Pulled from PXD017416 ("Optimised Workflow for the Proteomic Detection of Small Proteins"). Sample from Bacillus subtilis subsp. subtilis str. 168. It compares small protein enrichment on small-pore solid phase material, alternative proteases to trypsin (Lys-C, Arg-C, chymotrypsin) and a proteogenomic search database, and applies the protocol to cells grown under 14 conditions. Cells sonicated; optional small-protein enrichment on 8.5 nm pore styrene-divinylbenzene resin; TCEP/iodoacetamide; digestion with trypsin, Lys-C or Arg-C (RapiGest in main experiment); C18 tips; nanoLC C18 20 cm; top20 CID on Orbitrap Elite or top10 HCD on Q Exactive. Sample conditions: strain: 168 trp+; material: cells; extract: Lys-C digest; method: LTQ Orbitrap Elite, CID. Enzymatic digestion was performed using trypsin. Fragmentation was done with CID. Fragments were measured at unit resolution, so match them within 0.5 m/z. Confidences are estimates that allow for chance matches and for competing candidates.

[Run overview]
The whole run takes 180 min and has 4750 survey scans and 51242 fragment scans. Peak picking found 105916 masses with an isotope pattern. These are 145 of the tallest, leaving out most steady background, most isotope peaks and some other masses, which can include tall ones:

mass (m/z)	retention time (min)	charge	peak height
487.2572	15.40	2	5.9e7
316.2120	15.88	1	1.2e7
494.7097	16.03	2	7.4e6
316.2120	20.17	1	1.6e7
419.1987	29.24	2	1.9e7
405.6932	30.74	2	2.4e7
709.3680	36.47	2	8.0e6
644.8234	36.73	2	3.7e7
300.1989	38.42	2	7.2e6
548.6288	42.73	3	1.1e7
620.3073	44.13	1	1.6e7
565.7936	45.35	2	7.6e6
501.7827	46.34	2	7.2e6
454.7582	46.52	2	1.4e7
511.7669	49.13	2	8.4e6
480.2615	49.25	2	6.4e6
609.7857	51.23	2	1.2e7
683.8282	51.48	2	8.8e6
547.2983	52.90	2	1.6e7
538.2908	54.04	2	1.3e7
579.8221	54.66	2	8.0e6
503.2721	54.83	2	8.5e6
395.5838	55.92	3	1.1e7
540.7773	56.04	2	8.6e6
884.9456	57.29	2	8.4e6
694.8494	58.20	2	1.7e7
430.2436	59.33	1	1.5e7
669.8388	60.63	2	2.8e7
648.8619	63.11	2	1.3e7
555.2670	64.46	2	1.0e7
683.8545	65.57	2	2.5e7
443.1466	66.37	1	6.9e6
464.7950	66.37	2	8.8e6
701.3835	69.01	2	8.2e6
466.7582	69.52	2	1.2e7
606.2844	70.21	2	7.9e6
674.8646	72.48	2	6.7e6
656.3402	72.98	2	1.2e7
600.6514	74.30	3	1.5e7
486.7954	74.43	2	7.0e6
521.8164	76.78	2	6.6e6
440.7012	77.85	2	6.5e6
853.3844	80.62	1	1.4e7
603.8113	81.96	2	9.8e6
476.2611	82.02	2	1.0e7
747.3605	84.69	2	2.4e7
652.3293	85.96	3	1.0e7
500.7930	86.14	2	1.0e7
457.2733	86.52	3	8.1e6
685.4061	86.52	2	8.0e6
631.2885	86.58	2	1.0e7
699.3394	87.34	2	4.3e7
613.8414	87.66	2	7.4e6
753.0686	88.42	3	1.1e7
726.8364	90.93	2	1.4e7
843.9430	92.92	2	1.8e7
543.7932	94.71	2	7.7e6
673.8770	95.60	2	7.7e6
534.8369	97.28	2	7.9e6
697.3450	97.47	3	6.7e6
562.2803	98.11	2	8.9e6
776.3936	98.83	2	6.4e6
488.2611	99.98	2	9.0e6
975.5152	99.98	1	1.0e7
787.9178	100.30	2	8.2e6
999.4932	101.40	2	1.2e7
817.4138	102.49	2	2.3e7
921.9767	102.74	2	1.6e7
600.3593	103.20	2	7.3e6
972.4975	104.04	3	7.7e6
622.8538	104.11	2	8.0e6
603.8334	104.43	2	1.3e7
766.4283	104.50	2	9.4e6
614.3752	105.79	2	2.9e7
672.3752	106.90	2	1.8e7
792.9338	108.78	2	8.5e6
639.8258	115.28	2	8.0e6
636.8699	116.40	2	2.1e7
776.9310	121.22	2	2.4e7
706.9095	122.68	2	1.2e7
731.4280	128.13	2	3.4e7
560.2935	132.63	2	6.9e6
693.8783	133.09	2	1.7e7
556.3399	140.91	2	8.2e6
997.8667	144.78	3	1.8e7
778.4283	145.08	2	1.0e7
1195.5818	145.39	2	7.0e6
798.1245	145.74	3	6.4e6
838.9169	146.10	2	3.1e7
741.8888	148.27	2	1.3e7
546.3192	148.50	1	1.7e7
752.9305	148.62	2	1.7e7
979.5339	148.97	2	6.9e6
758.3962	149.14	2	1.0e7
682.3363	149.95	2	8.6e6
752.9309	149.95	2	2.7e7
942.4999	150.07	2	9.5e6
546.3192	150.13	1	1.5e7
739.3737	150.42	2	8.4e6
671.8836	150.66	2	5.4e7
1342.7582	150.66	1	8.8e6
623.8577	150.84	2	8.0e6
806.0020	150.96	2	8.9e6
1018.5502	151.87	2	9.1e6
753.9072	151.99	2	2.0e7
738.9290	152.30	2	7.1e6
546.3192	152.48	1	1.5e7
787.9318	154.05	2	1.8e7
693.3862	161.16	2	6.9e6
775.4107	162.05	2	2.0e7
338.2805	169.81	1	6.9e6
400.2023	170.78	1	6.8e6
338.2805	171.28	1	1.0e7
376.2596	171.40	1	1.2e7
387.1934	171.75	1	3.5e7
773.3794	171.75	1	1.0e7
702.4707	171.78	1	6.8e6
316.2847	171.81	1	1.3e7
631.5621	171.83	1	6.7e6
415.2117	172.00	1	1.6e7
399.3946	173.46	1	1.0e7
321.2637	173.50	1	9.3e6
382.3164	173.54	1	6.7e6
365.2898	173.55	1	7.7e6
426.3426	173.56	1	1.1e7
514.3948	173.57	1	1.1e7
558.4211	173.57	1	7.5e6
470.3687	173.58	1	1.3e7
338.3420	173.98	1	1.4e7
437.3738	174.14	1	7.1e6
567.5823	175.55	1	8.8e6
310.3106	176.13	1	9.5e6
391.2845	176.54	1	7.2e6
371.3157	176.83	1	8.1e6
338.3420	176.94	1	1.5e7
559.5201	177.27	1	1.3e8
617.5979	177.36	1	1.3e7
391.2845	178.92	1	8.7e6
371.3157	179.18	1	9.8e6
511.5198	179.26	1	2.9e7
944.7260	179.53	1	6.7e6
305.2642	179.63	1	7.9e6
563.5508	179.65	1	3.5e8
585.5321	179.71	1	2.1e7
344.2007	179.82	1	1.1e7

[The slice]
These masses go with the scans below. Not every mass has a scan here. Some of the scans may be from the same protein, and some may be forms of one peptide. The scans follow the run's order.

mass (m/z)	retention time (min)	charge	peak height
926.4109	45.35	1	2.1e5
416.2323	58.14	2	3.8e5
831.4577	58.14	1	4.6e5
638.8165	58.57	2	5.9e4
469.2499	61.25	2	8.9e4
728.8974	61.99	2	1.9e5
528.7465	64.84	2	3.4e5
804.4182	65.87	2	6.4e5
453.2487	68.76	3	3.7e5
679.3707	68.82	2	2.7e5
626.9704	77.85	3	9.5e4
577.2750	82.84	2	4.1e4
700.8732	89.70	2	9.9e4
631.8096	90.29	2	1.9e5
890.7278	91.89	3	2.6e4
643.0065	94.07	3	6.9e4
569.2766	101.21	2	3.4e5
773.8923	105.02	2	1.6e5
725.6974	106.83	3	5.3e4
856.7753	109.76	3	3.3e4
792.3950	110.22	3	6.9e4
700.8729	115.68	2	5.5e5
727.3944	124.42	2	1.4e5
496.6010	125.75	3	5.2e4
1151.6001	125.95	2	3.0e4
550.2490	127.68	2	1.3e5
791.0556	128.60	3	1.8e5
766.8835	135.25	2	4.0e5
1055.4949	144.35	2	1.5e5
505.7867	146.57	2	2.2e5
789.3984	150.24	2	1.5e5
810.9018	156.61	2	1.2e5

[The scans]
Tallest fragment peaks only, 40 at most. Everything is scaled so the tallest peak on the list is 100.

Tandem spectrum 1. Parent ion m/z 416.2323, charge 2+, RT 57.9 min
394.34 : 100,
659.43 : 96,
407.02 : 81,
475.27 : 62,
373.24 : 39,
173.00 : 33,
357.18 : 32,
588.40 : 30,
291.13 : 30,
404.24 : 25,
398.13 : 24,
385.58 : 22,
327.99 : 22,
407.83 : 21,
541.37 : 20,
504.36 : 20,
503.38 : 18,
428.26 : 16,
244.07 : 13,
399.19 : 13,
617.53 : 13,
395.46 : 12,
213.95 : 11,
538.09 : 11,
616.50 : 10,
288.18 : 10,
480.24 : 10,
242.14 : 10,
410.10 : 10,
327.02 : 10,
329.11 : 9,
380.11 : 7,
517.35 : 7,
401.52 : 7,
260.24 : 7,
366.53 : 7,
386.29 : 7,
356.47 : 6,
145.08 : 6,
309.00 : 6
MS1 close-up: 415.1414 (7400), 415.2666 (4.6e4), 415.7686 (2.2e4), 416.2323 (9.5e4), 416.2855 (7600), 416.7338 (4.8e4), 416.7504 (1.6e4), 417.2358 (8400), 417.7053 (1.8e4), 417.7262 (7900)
Candidate peptides:
* (carb)-EAIALGSK (confidence 90%)
Source protein: DNA-directed RNA polymerase subunit alpha (rpoA, P20429)
Assigned peaks: 145.08 = a1, 173.00 = b1, 244.07 = b2, 291.13 = y3, 357.18 = b3, 386.29 = y4-H2O, 404.24 = y4, 407.02 = precursor-H2O²⁺, 428.26 = b4, 475.27 = y5, 541.37 = b5, 588.40 = y6, 659.43 = y7

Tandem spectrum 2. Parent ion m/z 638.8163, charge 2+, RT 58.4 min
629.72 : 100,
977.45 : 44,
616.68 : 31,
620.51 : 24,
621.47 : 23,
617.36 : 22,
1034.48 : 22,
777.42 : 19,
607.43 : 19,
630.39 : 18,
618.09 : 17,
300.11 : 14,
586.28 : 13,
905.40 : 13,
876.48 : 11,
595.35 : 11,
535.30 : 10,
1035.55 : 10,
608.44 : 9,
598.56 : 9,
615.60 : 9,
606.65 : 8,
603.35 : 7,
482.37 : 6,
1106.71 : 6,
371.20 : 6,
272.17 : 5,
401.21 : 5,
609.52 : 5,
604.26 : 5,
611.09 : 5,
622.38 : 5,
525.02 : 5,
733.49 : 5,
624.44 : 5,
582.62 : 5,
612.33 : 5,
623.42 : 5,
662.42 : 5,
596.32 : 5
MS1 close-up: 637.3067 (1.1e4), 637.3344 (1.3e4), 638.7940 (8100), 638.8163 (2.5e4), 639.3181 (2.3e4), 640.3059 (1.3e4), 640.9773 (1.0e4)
Candidate peptides:
* (cam)-IETVEISDDAK (confidence 70%)
Source protein: DNA-directed RNA polymerase subunit alpha (rpoA, P20429), if the peptide is right
Assigned peaks: 272.17 = a2, 300.11 = b2, 401.21 = b3, 482.37 = b4-H2O, 535.30 = y5, 629.72 = precursor-H2O²⁺, 777.42 = y7, 876.48 = y8, 977.45 = y9, 1106.71 = y10

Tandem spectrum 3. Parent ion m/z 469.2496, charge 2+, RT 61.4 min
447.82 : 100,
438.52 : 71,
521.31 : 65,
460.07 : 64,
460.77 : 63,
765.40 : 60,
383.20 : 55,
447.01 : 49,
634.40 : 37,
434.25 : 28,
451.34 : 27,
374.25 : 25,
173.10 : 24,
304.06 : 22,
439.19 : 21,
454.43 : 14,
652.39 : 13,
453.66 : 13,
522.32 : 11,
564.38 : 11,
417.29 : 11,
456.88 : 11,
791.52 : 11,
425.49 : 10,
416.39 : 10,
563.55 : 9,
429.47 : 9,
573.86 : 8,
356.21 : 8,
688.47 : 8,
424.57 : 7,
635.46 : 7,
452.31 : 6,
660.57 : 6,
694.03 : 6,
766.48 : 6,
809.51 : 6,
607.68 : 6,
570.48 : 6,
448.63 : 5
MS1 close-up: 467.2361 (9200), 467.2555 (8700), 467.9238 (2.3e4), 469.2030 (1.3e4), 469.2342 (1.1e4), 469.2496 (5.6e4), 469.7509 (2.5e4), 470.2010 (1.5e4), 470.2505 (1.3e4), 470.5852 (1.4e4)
Candidate peptides:
* (carb)-EMLFARK (confidence 90%)
Source protein: GTP pyrophosphokinase YjbM (yjbM, O31611)
Assigned peaks: 173.10 = b1, 304.06 = b2, 356.21 = y3-H2O, 374.25 = y3, 383.20 = y6²⁺, 417.29 = b3, 460.07 = precursor-H2O²⁺, 521.31 = y4, 522.32 = y4 iso1, 564.38 = b4, 634.40 = y5, 635.46 = y5 iso1, 765.40 = y6, 766.48 = y6 iso1, 791.52 = b6

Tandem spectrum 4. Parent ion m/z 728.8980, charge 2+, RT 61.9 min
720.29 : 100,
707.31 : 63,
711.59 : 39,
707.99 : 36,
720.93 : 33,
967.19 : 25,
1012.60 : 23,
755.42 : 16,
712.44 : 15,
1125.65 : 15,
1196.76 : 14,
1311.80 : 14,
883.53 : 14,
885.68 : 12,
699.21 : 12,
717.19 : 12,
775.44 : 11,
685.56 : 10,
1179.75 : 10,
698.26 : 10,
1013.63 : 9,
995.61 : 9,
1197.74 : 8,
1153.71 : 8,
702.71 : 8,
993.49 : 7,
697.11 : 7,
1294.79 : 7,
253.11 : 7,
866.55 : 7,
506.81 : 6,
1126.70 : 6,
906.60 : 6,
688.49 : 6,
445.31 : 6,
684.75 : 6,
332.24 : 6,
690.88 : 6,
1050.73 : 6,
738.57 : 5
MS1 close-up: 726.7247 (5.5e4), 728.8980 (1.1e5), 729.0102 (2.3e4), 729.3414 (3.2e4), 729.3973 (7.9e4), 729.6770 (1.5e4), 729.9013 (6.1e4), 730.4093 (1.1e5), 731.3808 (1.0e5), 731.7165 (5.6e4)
Candidate peptides: unidentified

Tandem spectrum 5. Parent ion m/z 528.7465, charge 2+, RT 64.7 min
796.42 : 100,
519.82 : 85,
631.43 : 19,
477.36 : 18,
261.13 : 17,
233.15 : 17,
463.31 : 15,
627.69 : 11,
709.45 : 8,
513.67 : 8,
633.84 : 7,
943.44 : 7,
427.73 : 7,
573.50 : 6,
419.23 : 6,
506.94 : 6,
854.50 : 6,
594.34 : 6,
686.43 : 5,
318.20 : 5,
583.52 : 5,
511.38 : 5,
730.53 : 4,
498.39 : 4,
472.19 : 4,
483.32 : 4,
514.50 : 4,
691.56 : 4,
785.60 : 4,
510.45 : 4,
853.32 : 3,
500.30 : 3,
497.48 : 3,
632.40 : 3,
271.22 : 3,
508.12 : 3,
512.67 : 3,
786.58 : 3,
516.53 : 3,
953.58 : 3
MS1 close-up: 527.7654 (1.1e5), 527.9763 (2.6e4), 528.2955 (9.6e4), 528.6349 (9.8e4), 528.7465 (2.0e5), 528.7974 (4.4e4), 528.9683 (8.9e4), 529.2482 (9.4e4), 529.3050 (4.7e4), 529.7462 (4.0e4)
Candidate peptides:
* IFSDMMQGK (confidence 99%)
Source protein: Zinc-dependent sulfurtransferase SufU (sufU, O32163)
Assigned peaks: 233.15 = a2, 261.13 = b2, 463.31 = y4 or b4, 519.82 = precursor-H2O²⁺, 709.45 = y6, 796.42 = y7, 853.32 = b7, 943.44 = y8

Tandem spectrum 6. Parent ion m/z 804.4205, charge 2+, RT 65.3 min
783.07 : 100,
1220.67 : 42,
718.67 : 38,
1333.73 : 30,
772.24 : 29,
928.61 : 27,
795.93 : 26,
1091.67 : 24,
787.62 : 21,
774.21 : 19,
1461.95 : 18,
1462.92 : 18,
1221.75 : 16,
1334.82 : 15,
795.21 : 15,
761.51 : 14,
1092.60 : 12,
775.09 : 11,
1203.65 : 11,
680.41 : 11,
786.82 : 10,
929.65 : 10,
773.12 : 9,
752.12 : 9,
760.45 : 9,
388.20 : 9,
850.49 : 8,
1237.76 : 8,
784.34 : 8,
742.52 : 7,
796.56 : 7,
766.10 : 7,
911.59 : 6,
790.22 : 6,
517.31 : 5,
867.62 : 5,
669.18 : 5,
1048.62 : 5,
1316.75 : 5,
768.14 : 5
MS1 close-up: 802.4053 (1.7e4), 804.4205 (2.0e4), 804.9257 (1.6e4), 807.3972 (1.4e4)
Candidate peptides:
* (carb)-EVVTNRSVYELQK (confidence 90%)
Source protein: DNA topoisomerase 4 subunit A (parC, Q45066)
Assigned peaks: 388.20 = y3, 517.31 = y4, 669.18 = y11²⁺, 680.41 = y5, 718.67 = y12²⁺, 742.52 = b6, 761.51 = y6-H2O, 911.59 = b8-NH3, 928.61 = b8, 929.65 = b8 iso1, 1091.67 = b9, 1092.60 = b9 iso1, 1203.65 = b10-NH3, 1220.67 = b10, 1221.75 = b10 iso1, 1237.76 = y10, 1316.75 = b11-NH3, 1333.73 = b11, 1334.82 = b11 iso1, 1461.95 = b12, 1462.92 = b12 iso1

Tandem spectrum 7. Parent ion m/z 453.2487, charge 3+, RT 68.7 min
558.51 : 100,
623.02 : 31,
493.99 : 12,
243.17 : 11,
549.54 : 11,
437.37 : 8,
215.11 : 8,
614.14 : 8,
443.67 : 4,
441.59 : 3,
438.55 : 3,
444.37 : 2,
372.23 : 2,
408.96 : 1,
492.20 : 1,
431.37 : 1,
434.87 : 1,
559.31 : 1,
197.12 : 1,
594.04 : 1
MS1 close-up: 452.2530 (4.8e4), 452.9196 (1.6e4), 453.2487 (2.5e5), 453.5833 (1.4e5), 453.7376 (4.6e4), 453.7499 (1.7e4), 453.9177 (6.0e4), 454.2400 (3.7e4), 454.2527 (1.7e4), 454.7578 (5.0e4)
Candidate peptides:
* LEELGLGLRKDD (confidence 90%)
Source protein: DNA-directed RNA polymerase subunit alpha (rpoA, P20429)
Assigned peaks: 215.11 = a2, 243.17 = b2, 437.37 = y8²⁺, 493.99 = y9²⁺, 549.54 = y10-H2O²⁺, 558.51 = y10²⁺, 614.14 = y11-H2O²⁺ or y11-NH3²⁺, 623.02 = y11²⁺

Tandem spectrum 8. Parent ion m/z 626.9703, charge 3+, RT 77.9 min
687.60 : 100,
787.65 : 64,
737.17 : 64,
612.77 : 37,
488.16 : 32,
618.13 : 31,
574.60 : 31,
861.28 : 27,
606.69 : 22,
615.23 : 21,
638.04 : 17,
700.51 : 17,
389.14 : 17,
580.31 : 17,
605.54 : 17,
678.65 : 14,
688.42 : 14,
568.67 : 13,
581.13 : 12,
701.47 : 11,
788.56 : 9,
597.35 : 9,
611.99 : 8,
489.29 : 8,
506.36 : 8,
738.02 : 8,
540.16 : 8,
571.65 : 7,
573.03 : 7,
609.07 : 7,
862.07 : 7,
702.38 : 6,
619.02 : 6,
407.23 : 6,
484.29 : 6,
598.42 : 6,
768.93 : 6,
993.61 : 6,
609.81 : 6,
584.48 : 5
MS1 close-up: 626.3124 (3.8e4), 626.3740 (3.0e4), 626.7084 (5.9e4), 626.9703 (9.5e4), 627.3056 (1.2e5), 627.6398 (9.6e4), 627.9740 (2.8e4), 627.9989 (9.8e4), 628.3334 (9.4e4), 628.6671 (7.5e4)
Candidate peptides:
* (carb)-DFTVVDQRDYIAEHK (confidence 85%)
Source protein: GTP pyrophosphokinase YjbM (yjbM, O31611)
Assigned peaks: 389.14 = b3-H2O, 407.23 = b3, 484.29 = y4, 506.36 = b4, 574.60 = y14³⁺, 580.31 = y9²⁺ or y5-NH3, 597.35 = y5, 605.54 = b5, 638.04 = y10²⁺, 678.65 = y11-H2O²⁺, 687.60 = y11²⁺, 737.17 = y12²⁺, 787.65 = y13²⁺, 861.28 = y14²⁺

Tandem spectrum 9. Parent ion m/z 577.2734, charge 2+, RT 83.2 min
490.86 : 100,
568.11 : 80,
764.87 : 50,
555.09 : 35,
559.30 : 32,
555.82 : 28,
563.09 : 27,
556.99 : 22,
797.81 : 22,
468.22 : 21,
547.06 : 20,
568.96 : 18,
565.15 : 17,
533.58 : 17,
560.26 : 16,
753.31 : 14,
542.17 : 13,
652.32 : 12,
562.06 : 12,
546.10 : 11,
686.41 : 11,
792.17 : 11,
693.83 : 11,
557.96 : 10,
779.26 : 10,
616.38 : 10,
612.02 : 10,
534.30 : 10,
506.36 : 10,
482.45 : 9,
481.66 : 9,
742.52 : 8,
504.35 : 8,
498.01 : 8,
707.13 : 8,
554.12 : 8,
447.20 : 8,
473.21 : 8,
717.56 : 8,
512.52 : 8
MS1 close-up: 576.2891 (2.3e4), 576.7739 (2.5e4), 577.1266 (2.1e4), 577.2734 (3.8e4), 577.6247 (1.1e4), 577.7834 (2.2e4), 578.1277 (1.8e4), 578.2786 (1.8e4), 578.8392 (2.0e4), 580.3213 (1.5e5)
Candidate peptides:
* (carb)-DIETALSM(ox)SK (confidence 25%)
Source protein: Zinc-dependent sulfurtransferase SufU (sufU, O32163), if the peptide is right
Assigned peaks: 468.22 = y4, 568.11 = precursor-H2O²⁺, 652.32 = y6, 686.41 = b6, 753.31 = y7

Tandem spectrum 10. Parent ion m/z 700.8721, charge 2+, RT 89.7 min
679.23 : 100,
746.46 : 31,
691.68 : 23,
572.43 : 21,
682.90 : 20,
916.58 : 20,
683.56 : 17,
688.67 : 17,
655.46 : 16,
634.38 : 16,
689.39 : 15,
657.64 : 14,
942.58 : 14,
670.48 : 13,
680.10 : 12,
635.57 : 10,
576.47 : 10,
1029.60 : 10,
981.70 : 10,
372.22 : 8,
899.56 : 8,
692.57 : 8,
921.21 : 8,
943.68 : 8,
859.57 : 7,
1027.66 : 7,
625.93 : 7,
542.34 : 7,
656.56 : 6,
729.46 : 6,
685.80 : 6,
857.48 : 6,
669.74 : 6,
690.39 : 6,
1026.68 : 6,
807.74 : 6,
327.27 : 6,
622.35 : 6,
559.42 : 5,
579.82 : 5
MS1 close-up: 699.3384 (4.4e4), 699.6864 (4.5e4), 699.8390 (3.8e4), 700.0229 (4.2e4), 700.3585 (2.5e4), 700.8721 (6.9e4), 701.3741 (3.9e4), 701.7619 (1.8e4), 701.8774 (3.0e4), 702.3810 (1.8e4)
Candidate peptides:
* LEELGLGLRK(carb)DD (confidence 90%)
Source protein: DNA-directed RNA polymerase subunit alpha (rpoA, P20429)
Assigned peaks: 372.22 = b3, 542.34 = b5, 559.42 = y4-NH3, 576.47 = y4, 579.82 = y10²⁺, 655.46 = b6, 656.56 = b6 iso1, 689.39 = y5, 690.39 = y5 iso1, 729.46 = y6-NH3, 746.46 = y6, 859.57 = y7, 899.56 = y8-NH3, 916.58 = y8, 981.70 = b9, 1029.60 = y9

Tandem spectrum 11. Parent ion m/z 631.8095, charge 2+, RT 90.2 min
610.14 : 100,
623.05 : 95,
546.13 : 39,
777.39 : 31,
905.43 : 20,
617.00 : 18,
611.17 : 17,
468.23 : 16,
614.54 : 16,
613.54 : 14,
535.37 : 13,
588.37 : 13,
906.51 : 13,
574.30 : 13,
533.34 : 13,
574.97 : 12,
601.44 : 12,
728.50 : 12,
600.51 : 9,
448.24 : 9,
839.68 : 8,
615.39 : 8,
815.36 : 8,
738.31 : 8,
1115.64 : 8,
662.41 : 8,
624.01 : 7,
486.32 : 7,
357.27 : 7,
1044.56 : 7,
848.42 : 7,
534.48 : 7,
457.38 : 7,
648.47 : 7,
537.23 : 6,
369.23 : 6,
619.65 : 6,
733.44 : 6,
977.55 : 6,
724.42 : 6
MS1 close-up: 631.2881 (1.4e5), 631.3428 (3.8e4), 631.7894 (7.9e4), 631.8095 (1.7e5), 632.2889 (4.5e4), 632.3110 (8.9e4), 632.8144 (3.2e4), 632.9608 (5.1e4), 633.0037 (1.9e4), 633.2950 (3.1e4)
Candidate peptides:
* (carb)-IETVEISDDAK (confidence 85%)
Source protein: DNA-directed RNA polymerase subunit alpha (rpoA, P20429)
Assigned peaks: 369.23 = b3-H2O, 448.24 = y4, 468.23 = b4-H2O, 486.32 = b4, 535.37 = y5, 615.39 = b5, 623.05 = precursor-H2O²⁺, 648.47 = y6, 728.50 = b6, 777.39 = y7, 815.36 = b7, 977.55 = y9

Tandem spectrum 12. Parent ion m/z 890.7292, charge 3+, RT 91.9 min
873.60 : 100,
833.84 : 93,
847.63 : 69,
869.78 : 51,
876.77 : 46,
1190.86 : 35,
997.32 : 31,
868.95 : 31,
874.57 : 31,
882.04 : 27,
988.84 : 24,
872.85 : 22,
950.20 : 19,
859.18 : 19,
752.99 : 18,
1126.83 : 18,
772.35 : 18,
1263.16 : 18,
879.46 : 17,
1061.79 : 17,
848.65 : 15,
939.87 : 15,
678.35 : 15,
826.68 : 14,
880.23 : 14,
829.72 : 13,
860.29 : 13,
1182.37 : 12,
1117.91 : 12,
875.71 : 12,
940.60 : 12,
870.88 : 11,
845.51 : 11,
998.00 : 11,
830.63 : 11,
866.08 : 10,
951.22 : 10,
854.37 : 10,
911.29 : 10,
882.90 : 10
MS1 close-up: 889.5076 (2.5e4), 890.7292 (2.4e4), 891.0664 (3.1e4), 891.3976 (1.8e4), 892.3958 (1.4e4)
Candidate peptides:
* (carb)-ELRTNDRYSNGSFFFDEEESGK (confidence 30%)
Source protein: DNA topoisomerase 4 subunit A (parC, Q45066), if the peptide is right
Assigned peaks: 678.35 = y6, 772.35 = b6, 833.84 = y21³⁺, 866.08 = b14²⁺, 939.87 = b15²⁺, 950.20 = y16²⁺, 997.32 = b16²⁺, 1061.79 = b17²⁺, 1190.86 = b19²⁺

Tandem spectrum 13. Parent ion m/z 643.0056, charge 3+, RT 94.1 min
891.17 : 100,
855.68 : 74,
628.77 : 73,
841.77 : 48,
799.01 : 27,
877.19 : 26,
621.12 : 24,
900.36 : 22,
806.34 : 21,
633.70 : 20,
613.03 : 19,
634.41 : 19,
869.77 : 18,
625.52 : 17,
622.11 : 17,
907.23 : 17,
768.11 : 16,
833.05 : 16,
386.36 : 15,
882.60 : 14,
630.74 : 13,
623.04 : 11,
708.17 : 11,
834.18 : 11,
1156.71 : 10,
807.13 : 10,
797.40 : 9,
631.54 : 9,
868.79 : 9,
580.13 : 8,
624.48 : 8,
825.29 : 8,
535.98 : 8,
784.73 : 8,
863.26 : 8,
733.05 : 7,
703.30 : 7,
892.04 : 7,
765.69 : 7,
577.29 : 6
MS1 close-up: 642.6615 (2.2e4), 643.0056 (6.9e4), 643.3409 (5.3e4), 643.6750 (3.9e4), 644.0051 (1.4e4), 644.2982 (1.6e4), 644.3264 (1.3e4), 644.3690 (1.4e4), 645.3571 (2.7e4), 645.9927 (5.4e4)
Candidate peptides:
* (carb)-AMAYRFPFENRAVLAK (confidence 85%)
Source protein: Uncharacterized acetyltransferase YvcN (yvcN, O06977)
Assigned peaks: 386.36 = y7²⁺, 799.01 = b13²⁺, 806.34 = y13²⁺, 841.77 = y14²⁺, 855.68 = b14²⁺, 863.26 = b7-NH3, 891.17 = b15²⁺, 900.36 = y8, 907.23 = y15²⁺, 1156.71 = b9

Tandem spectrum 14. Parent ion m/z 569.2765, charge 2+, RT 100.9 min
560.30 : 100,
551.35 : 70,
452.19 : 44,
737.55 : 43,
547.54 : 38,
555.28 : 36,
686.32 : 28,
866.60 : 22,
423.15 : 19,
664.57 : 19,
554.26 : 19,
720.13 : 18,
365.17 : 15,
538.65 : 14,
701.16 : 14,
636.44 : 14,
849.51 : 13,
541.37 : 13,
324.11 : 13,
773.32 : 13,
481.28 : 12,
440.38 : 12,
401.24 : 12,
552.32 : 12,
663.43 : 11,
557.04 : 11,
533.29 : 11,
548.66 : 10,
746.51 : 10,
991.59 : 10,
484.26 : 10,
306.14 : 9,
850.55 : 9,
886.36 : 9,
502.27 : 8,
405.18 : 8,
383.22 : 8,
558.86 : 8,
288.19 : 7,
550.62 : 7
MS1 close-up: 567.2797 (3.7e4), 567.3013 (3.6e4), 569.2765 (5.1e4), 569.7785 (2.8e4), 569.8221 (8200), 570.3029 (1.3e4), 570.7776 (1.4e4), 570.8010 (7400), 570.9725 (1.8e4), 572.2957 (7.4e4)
Candidate peptides:
* (carb)-DIETALSMSK (confidence 80%)
Source protein: Zinc-dependent sulfurtransferase SufU (sufU, O32163), if the peptide is right
Assigned peaks: 365.17 = y3, 383.22 = b3-H2O, 401.24 = b3, 452.19 = y4, 484.26 = b4-H2O, 502.27 = b4, 555.28 = b5-H2O, 560.30 = precursor-H2O²⁺, 636.44 = y6, 686.32 = b6, 737.55 = y7, 773.32 = b7, 849.51 = y8-NH3, 850.55 = y8-NH3 iso1, 866.60 = y8, 886.36 = b8-H2O, 991.59 = b9

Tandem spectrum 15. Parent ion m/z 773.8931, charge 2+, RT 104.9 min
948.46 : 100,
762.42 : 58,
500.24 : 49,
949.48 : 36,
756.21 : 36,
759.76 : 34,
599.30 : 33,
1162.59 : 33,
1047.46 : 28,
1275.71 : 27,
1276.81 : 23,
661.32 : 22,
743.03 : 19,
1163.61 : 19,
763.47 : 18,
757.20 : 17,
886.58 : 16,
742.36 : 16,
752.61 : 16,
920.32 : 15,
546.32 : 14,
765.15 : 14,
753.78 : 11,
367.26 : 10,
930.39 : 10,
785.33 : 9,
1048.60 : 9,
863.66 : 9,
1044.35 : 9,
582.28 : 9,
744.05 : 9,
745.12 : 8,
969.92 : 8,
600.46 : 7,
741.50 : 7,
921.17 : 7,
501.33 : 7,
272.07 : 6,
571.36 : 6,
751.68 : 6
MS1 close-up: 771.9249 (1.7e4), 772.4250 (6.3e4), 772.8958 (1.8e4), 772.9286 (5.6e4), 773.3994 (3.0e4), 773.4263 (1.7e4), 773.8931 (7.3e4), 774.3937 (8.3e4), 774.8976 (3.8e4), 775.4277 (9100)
Candidate peptides:
* (cam)-LTLDVWTDGSTGPK (confidence 65%)
Source protein: DNA-directed RNA polymerase subunit alpha (rpoA, P20429), if the peptide is right
Assigned peaks: 272.07 = b2, 367.26 = b3-H2O, 500.24 = b4, 501.33 = b4 iso1, 546.32 = y6, 571.36 = a5, 599.30 = b5, 600.46 = b5 iso1, 661.32 = y7, 762.42 = y8, 763.47 = y8 iso1, 765.15 = precursor-H2O²⁺, 785.33 = b6, 886.58 = b7, 930.39 = y9-H2O, 948.46 = y9, 949.48 = y9 iso1, 1047.46 = y10, 1048.60 = y10 iso1, 1162.59 = y11, 1163.61 = y11 iso1, 1275.71 = y12, 1276.81 = y12 iso1

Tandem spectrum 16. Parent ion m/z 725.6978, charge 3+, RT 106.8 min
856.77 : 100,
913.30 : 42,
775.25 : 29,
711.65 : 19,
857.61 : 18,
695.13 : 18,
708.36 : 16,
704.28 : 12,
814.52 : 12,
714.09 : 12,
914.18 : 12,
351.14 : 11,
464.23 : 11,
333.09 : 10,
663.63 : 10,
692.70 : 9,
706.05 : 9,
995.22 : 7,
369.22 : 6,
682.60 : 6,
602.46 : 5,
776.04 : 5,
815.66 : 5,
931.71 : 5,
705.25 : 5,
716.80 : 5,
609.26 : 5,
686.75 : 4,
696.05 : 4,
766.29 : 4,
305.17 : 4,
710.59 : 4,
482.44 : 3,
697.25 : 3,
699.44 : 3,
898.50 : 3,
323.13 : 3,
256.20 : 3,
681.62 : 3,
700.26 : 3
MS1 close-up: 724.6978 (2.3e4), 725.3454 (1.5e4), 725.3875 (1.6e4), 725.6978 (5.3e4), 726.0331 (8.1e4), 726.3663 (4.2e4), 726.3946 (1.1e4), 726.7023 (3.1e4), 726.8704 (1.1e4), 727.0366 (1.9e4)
Candidate peptides:
* (carb)-GSYIYC(cam)PVHQLPDIRWK (confidence 35%)
Source protein: DNA topoisomerase 4 subunit A (parC, Q45066), if the peptide is right
Assigned peaks: 323.13 = a3, 333.09 = b3-H2O or y2, 351.14 = b3, 464.23 = b4, 602.46 = y4, 663.63 = y15³⁺, 681.62 = b11²⁺, 692.70 = y16³⁺, 695.13 = y11²⁺, 699.44 = y5-H2O, 775.25 = y12²⁺, 814.52 = y6, 815.66 = y6 iso1, 856.77 = y13²⁺, 913.30 = y14²⁺

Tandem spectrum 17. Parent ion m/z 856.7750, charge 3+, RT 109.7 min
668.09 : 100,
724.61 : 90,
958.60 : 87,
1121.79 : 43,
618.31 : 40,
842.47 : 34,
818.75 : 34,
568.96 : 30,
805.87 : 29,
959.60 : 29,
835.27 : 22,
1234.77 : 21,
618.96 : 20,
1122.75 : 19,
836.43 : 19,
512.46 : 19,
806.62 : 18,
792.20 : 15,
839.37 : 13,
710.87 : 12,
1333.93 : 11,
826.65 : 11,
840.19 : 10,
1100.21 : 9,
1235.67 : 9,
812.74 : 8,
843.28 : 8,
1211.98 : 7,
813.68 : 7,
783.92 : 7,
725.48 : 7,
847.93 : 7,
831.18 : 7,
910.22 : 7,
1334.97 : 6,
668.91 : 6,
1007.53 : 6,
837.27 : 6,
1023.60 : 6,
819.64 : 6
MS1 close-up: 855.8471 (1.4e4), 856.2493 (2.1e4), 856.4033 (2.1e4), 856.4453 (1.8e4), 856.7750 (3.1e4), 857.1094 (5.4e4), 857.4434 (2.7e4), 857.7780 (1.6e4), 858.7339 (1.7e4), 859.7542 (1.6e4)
Candidate peptides: unidentified

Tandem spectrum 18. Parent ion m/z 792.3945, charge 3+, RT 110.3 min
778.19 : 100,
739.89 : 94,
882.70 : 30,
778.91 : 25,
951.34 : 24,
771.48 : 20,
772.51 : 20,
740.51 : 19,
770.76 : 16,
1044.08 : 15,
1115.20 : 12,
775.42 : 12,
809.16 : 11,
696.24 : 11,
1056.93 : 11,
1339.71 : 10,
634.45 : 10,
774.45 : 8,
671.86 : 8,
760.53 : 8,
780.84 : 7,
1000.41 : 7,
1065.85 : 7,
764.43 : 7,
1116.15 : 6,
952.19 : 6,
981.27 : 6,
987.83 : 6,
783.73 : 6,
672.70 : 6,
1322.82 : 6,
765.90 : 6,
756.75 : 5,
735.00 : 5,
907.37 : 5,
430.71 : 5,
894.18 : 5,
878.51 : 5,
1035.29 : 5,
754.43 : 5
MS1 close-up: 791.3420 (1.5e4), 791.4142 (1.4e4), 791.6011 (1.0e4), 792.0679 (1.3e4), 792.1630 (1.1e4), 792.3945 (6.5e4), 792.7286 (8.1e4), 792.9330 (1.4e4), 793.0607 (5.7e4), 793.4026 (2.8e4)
Candidate peptides:
* (carb)-DMGQHFSNLITIDRDETIVK (confidence 30%)
Source protein: DNA topoisomerase 4 subunit A (parC, Q45066), if the peptide is right
Assigned peaks: 430.71 = y7²⁺, 634.45 = y16³⁺, 696.24 = y18³⁺, 739.89 = y19³⁺, 809.16 = y14²⁺, 882.70 = y15²⁺, 894.18 = b15²⁺, 951.34 = y16²⁺, 1056.93 = b18-H2O²⁺ or b18-NH3²⁺, 1065.85 = b18²⁺, 1115.20 = b19²⁺

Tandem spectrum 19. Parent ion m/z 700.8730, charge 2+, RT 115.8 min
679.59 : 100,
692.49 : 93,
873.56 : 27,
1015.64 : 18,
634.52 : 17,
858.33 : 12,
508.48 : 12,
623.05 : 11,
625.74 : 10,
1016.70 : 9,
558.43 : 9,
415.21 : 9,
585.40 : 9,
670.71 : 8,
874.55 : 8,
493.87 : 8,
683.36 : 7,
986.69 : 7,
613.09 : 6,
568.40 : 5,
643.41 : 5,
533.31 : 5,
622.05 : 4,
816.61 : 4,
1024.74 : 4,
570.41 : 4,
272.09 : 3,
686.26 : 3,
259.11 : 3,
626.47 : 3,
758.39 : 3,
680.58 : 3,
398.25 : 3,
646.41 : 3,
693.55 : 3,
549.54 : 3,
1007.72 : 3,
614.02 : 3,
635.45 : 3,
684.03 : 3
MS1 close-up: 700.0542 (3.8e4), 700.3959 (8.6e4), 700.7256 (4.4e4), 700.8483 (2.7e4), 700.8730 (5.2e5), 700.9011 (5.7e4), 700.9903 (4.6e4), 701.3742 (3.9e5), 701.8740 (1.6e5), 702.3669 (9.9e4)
Compared with scan 7, this peptide measures about 43.01 Da heavier. Recurring here: that scan's y9²⁺, y10²⁺ and y11²⁺.
Candidate peptides:
* (carb)-LEELGLGLRKDD (confidence 90%)
Source protein: DNA-directed RNA polymerase subunit alpha (rpoA, P20429)
Assigned peaks: 415.21 = b3, 493.87 = y9²⁺, 533.31 = y4, 558.43 = y10²⁺, 585.40 = b5, 623.05 = y11²⁺, 634.52 = b11²⁺, 646.41 = y5, 816.61 = y7, 873.56 = y8, 874.55 = y8 iso1, 986.69 = y9, 1007.72 = b9-NH3, 1024.74 = b9

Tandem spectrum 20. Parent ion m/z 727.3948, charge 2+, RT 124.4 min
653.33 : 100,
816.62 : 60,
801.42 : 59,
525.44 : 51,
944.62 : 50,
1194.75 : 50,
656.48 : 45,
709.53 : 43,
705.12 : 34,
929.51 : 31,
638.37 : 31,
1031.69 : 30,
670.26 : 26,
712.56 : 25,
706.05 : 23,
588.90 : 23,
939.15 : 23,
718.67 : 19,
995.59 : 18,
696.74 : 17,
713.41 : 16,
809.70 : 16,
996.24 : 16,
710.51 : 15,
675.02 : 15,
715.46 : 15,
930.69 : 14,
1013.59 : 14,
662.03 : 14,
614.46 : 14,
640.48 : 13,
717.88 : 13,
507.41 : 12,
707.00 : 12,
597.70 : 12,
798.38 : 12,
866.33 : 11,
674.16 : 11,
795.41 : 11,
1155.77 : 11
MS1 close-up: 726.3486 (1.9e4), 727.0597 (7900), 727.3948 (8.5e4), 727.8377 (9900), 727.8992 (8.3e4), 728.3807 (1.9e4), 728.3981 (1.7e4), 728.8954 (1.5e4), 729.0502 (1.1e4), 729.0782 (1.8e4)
Candidate peptides:
* (carb)-VRLLGAYQSYQL (confidence 85%)
Source protein: Prephenate dehydratase (pheA, P21203)
Assigned peaks: 507.41 = b4-H2O, 525.44 = b4, 638.37 = y5, 656.48 = y11²⁺, 662.03 = b11²⁺, 718.67 = precursor-H2O²⁺, 801.42 = y6, 816.62 = b7, 929.51 = y8, 930.69 = y8 iso1, 944.62 = b8, 1013.59 = b9-H2O, 1031.69 = b9, 1155.77 = y10, 1194.75 = b10

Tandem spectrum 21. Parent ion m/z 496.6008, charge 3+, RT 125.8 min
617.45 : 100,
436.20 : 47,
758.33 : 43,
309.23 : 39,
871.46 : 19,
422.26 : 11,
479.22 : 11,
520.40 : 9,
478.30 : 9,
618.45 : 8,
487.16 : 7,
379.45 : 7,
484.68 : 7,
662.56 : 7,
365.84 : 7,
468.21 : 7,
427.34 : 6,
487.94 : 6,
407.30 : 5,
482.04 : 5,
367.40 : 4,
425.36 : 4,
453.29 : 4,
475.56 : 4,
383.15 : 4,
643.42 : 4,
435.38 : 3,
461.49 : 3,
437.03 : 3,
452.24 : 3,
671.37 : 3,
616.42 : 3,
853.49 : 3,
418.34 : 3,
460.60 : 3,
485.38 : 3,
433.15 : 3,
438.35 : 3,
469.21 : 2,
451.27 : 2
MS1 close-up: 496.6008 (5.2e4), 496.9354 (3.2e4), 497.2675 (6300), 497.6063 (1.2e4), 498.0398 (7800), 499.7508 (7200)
Candidate peptides:
* DHVSFGDLPLFLK (confidence 99%)
Source protein: Uncharacterized acetyltransferase YvcN (yvcN, O06977)
Assigned peaks: 309.23 = y5²⁺, 365.84 = y6²⁺, 407.30 = y3, 436.20 = b8²⁺, 520.40 = y4, 617.45 = y5, 643.42 = b6, 671.37 = b12²⁺, 758.33 = b7, 871.46 = b8

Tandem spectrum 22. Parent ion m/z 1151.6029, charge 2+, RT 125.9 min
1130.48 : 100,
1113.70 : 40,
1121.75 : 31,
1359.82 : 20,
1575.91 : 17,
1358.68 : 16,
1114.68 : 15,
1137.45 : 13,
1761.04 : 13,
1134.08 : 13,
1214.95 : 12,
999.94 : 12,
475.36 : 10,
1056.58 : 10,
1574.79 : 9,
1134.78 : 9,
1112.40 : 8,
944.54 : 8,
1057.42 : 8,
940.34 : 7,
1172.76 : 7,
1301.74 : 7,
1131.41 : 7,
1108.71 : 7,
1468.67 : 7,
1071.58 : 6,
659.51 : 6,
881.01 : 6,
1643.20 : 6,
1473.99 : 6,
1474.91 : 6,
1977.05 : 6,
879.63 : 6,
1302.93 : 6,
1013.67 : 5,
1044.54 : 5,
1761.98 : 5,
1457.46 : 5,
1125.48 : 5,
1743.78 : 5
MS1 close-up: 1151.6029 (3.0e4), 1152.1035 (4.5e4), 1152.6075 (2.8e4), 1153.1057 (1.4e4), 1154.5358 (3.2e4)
Candidate peptides:
* LTLDVWTDGSTGPK(carb)EAIALGSK (confidence 85%)
Source protein: DNA-directed RNA polymerase subunit alpha (rpoA, P20429)
Assigned peaks: 475.36 = y5, 659.51 = y7, 881.01 = y17²⁺, 944.54 = b8, 1044.54 = y20²⁺, 1056.58 = y10, 1057.42 = y10 iso1, 1071.58 = b10-NH3, 1113.70 = y11, 1114.68 = y11 iso1, 1214.95 = y12, 1301.74 = y13, 1302.93 = y13 iso1, 1358.68 = y14, 1473.99 = y15, 1474.91 = y15 iso1, 1574.79 = y16, 1743.78 = y17-NH3, 1761.04 = y17, 1761.98 = y17 iso1

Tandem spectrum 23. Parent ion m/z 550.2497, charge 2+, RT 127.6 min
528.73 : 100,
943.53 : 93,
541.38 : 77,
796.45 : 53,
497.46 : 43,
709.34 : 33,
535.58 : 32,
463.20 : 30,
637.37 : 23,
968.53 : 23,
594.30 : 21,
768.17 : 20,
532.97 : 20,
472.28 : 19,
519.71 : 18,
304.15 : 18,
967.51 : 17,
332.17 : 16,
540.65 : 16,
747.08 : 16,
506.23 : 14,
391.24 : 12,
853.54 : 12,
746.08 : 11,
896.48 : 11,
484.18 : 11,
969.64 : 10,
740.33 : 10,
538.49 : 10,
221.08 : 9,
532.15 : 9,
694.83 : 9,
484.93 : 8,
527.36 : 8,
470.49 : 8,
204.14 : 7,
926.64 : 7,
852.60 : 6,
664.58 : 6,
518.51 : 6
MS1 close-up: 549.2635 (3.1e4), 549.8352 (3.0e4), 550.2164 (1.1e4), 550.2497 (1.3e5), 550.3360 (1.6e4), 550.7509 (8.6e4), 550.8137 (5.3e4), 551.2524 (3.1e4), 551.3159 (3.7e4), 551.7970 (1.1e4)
Relative to scan 5, the neutral mass is about 43.01 Da heavier. Recurring here: scan 5's y6, y7 and y8. Moved by the same mass: that scan's b2 to 304.15, b7 to 896.48.
Candidate peptides:
* (carb)-IFSDMMQGK (confidence 90%)
Source protein: Zinc-dependent sulfurtransferase SufU (sufU, O32163)
Assigned peaks: 204.14 = y2, 304.15 = b2, 332.17 = y3, 391.24 = b3, 463.20 = y4, 472.28 = y8²⁺, 506.23 = b4, 541.38 = precursor-H2O²⁺, 594.30 = y5, 637.37 = b5, 709.34 = y6, 740.33 = a6, 768.17 = b6, 796.45 = y7, 896.48 = b7, 926.64 = y8-NH3, 943.53 = y8

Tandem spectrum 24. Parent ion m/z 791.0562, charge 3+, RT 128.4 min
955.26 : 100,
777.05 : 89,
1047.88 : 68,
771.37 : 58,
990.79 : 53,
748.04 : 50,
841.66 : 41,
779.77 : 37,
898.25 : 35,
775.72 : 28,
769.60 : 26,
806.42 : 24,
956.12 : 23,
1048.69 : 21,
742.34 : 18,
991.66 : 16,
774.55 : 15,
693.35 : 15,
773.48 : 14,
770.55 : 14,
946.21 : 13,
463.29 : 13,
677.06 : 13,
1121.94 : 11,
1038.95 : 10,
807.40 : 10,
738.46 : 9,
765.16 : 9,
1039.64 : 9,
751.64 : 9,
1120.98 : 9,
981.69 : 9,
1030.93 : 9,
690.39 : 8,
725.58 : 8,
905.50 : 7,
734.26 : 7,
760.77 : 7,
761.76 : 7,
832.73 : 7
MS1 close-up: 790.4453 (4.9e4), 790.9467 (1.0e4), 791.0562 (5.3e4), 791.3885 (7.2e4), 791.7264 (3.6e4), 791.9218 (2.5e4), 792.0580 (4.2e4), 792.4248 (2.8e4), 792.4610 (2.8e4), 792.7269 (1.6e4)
Candidate peptides:
* (carb)-SFNANLDTLYRQVIMDHYK (confidence 75%)
Source protein: Zinc-dependent sulfurtransferase SufU (sufU, O32163), if the peptide is right
Assigned peaks: 463.29 = b4, 677.06 = y10²⁺, 690.39 = b6, 693.35 = y5, 734.26 = b12²⁺, 748.04 = y18³⁺, 774.55 = b13-H2O²⁺, 806.42 = y6, 807.40 = y6 iso1, 832.73 = y13-H2O²⁺, 841.66 = y13²⁺, 898.25 = y14²⁺, 946.21 = y15-H2O²⁺, 955.26 = y15²⁺, 981.69 = y16-H2O²⁺, 990.79 = y16²⁺, 1047.88 = y17²⁺, 1120.98 = y18²⁺

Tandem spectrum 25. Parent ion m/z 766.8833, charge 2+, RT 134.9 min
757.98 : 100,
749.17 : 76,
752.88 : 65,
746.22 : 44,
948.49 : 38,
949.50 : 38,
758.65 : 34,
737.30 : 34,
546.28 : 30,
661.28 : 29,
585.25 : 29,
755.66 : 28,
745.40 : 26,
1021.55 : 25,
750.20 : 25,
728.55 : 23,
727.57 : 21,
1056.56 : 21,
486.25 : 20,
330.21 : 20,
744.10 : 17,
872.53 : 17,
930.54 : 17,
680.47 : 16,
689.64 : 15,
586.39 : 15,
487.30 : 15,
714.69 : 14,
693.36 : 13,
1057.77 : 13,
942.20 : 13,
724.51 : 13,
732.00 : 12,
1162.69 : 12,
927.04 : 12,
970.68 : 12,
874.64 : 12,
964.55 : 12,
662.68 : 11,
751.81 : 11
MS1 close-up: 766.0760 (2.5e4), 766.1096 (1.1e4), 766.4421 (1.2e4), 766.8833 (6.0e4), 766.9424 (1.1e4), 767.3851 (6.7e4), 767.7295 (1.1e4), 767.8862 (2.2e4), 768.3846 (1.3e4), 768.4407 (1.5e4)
Candidate peptides:
* (carb)-LTLDVWTDGSTGPK (confidence 35%)
Source protein: DNA-directed RNA polymerase subunit alpha (rpoA, P20429), if the peptide is right
Assigned peaks: 486.25 = b4, 546.28 = y6, 585.25 = b5, 586.39 = b5 iso1, 661.28 = y7, 757.98 = precursor-H2O²⁺, 872.53 = b7, 948.49 = y9

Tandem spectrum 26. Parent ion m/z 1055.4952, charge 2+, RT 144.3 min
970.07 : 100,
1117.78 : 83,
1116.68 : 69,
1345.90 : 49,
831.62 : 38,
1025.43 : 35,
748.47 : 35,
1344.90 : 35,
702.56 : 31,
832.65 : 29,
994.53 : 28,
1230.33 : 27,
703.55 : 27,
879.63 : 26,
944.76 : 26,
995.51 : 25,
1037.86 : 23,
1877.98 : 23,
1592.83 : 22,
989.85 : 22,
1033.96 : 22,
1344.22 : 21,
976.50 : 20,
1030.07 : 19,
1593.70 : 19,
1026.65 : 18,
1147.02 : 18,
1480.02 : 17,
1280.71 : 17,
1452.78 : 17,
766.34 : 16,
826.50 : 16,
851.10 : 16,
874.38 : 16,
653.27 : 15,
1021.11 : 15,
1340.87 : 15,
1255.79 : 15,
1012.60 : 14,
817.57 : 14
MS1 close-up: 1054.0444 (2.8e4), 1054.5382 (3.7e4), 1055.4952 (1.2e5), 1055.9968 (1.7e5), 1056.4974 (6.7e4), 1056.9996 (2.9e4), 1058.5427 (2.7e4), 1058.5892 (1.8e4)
Candidate peptides:
* (carb)-EYDDSIDLGDIEALQGVSK (confidence 35%)
Source protein: Zinc-dependent sulfurtransferase SufU (sufU, O32163), if the peptide is right
Assigned peaks: 653.27 = b5, 702.56 = y7, 748.47 = b6-H2O, 766.34 = b6, 831.62 = y8, 944.76 = y9, 976.50 = b8-H2O, 994.53 = b8, 1116.68 = y11, 1344.90 = y13, 1592.83 = b14, 1593.70 = b14 iso1

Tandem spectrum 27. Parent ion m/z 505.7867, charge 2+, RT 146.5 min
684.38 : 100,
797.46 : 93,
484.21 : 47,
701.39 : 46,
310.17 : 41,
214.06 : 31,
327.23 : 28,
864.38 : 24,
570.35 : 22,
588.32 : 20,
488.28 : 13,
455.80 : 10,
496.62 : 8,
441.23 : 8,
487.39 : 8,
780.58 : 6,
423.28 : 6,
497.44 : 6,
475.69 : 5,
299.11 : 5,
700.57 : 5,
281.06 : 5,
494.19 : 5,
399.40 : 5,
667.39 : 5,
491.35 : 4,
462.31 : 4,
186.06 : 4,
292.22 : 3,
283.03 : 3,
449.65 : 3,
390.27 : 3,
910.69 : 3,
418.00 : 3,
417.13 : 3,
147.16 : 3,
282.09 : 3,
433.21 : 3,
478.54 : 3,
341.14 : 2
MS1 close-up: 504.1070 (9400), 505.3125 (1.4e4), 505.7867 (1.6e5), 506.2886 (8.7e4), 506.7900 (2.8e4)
Candidate peptides:
* (carb)-GILNFLYK (confidence 90%)
Source protein: DNA topoisomerase 4 subunit A (parC, Q45066)
Assigned peaks: 147.16 = y1, 186.06 = a2, 214.06 = b2, 292.22 = y2-H2O, 310.17 = y2, 327.23 = b3, 399.40 = y6²⁺, 441.23 = b4, 455.80 = y7²⁺, 570.35 = y4, 588.32 = b5, 667.39 = y5-NH3, 684.38 = y5, 701.39 = b6, 797.46 = y6, 864.38 = b7, 910.69 = y7

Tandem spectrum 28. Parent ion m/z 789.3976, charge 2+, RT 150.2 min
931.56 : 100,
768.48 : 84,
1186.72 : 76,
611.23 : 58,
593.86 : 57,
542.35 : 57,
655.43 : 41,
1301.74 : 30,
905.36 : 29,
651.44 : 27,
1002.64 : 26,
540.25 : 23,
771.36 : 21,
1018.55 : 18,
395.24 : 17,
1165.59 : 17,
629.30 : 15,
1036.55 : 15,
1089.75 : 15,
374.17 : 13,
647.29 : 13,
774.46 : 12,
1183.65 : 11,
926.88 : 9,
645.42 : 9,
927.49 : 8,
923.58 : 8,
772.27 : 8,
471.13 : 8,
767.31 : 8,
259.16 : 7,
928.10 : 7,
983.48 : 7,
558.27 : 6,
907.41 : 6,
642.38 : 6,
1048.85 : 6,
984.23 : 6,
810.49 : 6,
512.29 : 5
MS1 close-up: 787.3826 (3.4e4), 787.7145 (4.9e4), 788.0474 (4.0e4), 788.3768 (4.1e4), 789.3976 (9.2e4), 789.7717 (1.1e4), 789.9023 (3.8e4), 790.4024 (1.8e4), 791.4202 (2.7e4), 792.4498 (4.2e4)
Candidate peptides:
* EFDPSAYLLFFTK (confidence 99%)
Source protein: DNA topoisomerase 4 subunit A (parC, Q45066)
Assigned peaks: 259.16 = b2-H2O, 374.17 = b3-H2O, 395.24 = y3, 471.13 = b4-H2O, 542.35 = y4, 558.27 = b5-H2O, 593.86 = y10²⁺, 629.30 = b6-H2O, 642.38 = y11-H2O²⁺, 647.29 = b6, 651.44 = y11²⁺, 655.43 = y5, 768.48 = y6, 810.49 = b7, 905.36 = b8-H2O, 923.58 = b8, 931.56 = y7, 1002.64 = y8, 1018.55 = b9-H2O, 1036.55 = b9, 1089.75 = y9, 1165.59 = b10-H2O, 1183.65 = b10, 1186.72 = y10, 1301.74 = y11

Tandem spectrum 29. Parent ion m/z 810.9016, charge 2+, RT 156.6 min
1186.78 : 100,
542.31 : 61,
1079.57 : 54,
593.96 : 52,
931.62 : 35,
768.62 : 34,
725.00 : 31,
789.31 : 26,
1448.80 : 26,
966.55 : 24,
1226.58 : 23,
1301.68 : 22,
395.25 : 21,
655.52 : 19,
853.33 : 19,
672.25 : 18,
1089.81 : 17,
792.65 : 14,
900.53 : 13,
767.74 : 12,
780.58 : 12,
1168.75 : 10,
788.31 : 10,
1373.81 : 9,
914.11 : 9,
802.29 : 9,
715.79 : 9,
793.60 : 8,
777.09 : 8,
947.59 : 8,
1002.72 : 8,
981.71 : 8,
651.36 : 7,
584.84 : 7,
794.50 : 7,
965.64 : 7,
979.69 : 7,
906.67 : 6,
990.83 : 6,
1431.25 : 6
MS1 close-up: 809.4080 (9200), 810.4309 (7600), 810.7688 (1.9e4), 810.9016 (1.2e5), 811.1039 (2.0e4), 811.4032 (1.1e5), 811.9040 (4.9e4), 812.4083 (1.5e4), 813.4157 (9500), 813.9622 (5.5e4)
Relative to scan 28, the neutral mass is about 43.01 Da heavier. Shared peaks include that scan's y6, y7, y8, y9, y10, y10²⁺, y11 and y11²⁺. Moved by the same mass: that scan's b7 to 853.33, b8 to 966.55, b9 to 1079.57, b10 to 1226.58.
Candidate peptides:
* (carb)-EFDPSAYLLFFTK (confidence 85%)
Source protein: DNA topoisomerase 4 subunit A (parC, Q45066)
Assigned peaks: 395.25 = y3, 542.31 = y4, 584.84 = y10-H2O²⁺, 593.96 = y10²⁺, 651.36 = y11²⁺, 655.52 = y5, 672.25 = b6-H2O, 725.00 = y12²⁺, 768.62 = y6, 802.29 = precursor-H2O²⁺, 853.33 = b7, 931.62 = y7, 966.55 = b8, 1002.72 = y8, 1079.57 = b9, 1089.81 = y9, 1168.75 = y10-H2O, 1186.78 = y10, 1226.58 = b10, 1301.68 = y11, 1373.81 = b11, 1448.80 = y12

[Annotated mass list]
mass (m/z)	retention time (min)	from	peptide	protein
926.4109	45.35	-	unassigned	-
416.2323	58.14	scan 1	(carb)-EAIALGSK	rpoA
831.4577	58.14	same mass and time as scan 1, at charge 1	(carb)-EAIALGSK	rpoA
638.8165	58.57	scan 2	(cam)-IETVEISDDAK (uncertain)	rpoA, if the peptide is right
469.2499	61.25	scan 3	(carb)-EMLFARK	yjbM
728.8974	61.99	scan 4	unassigned	-
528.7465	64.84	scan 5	IFSDMMQGK	sufU
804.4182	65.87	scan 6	(carb)-EVVTNRSVYELQK	parC
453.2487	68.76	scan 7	LEELGLGLRKDD	rpoA
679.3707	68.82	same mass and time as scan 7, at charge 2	LEELGLGLRKDD	rpoA
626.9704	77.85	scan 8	(carb)-DFTVVDQRDYIAEHK	yjbM
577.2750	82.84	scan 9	(carb)-DIETALSM(ox)SK (only a guess)	sufU, if the peptide is right
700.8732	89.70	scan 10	LEELGLGLRK(carb)DD	rpoA
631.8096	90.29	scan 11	(carb)-IETVEISDDAK	rpoA
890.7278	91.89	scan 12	(carb)-ELRTNDRYSNGSFFFDEEESGK (only a guess)	parC, if the peptide is right
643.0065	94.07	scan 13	(carb)-AMAYRFPFENRAVLAK	yvcN
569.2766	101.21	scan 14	(carb)-DIETALSMSK (uncertain)	sufU, if the peptide is right
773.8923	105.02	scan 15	(cam)-LTLDVWTDGSTGPK (uncertain)	rpoA, if the peptide is right
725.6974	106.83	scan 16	(carb)-GSYIYC(cam)PVHQLPDIRWK (only a guess)	parC, if the peptide is right
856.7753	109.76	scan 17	unassigned	-
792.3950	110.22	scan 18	(carb)-DMGQHFSNLITIDRDETIVK (only a guess)	parC, if the peptide is right
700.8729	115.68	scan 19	(carb)-LEELGLGLRKDD	rpoA
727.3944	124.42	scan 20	(carb)-VRLLGAYQSYQL	pheA
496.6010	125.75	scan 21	DHVSFGDLPLFLK	yvcN
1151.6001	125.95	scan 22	LTLDVWTDGSTGPK(carb)EAIALGSK	rpoA
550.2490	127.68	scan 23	(carb)-IFSDMMQGK	sufU
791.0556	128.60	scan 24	(carb)-SFNANLDTLYRQVIMDHYK (uncertain)	sufU, if the peptide is right
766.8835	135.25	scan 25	(carb)-LTLDVWTDGSTGPK (only a guess)	rpoA, if the peptide is right
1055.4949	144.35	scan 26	(carb)-EYDDSIDLGDIEALQGVSK (only a guess)	sufU, if the peptide is right
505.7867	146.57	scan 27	(carb)-GILNFLYK	parC
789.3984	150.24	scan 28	EFDPSAYLLFFTK	parC
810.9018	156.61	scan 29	(carb)-EFDPSAYLLFFTK	parC

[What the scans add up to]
- Scans 1, 7, 10, 11, 19 and 22: 4 peptides of DNA-directed RNA polymerase subunit alpha (rpoA, P20429). These scans cover residues 9-19, 194-215 and 303-314 of its 314 residues. Scans 2, 15 and 25 may belong here too.
- Scans 3 and 8: 2 peptides of GTP pyrophosphokinase YjbM (yjbM, O31611). These scans cover residues 91-112 of its 211 residues.
- Scans 6, 27, 28 and 29: 3 peptides of DNA topoisomerase 4 subunit A (parC, Q45066). These scans cover residues 313-320, 358-370 and 600-612 of its 806 residues. Scans 12, 16 and 18 may belong here too.
- Scans 13 and 21: 2 peptides of Uncharacterized acetyltransferase YvcN (yvcN, O06977). These scans cover residues 20-48 of its 254 residues.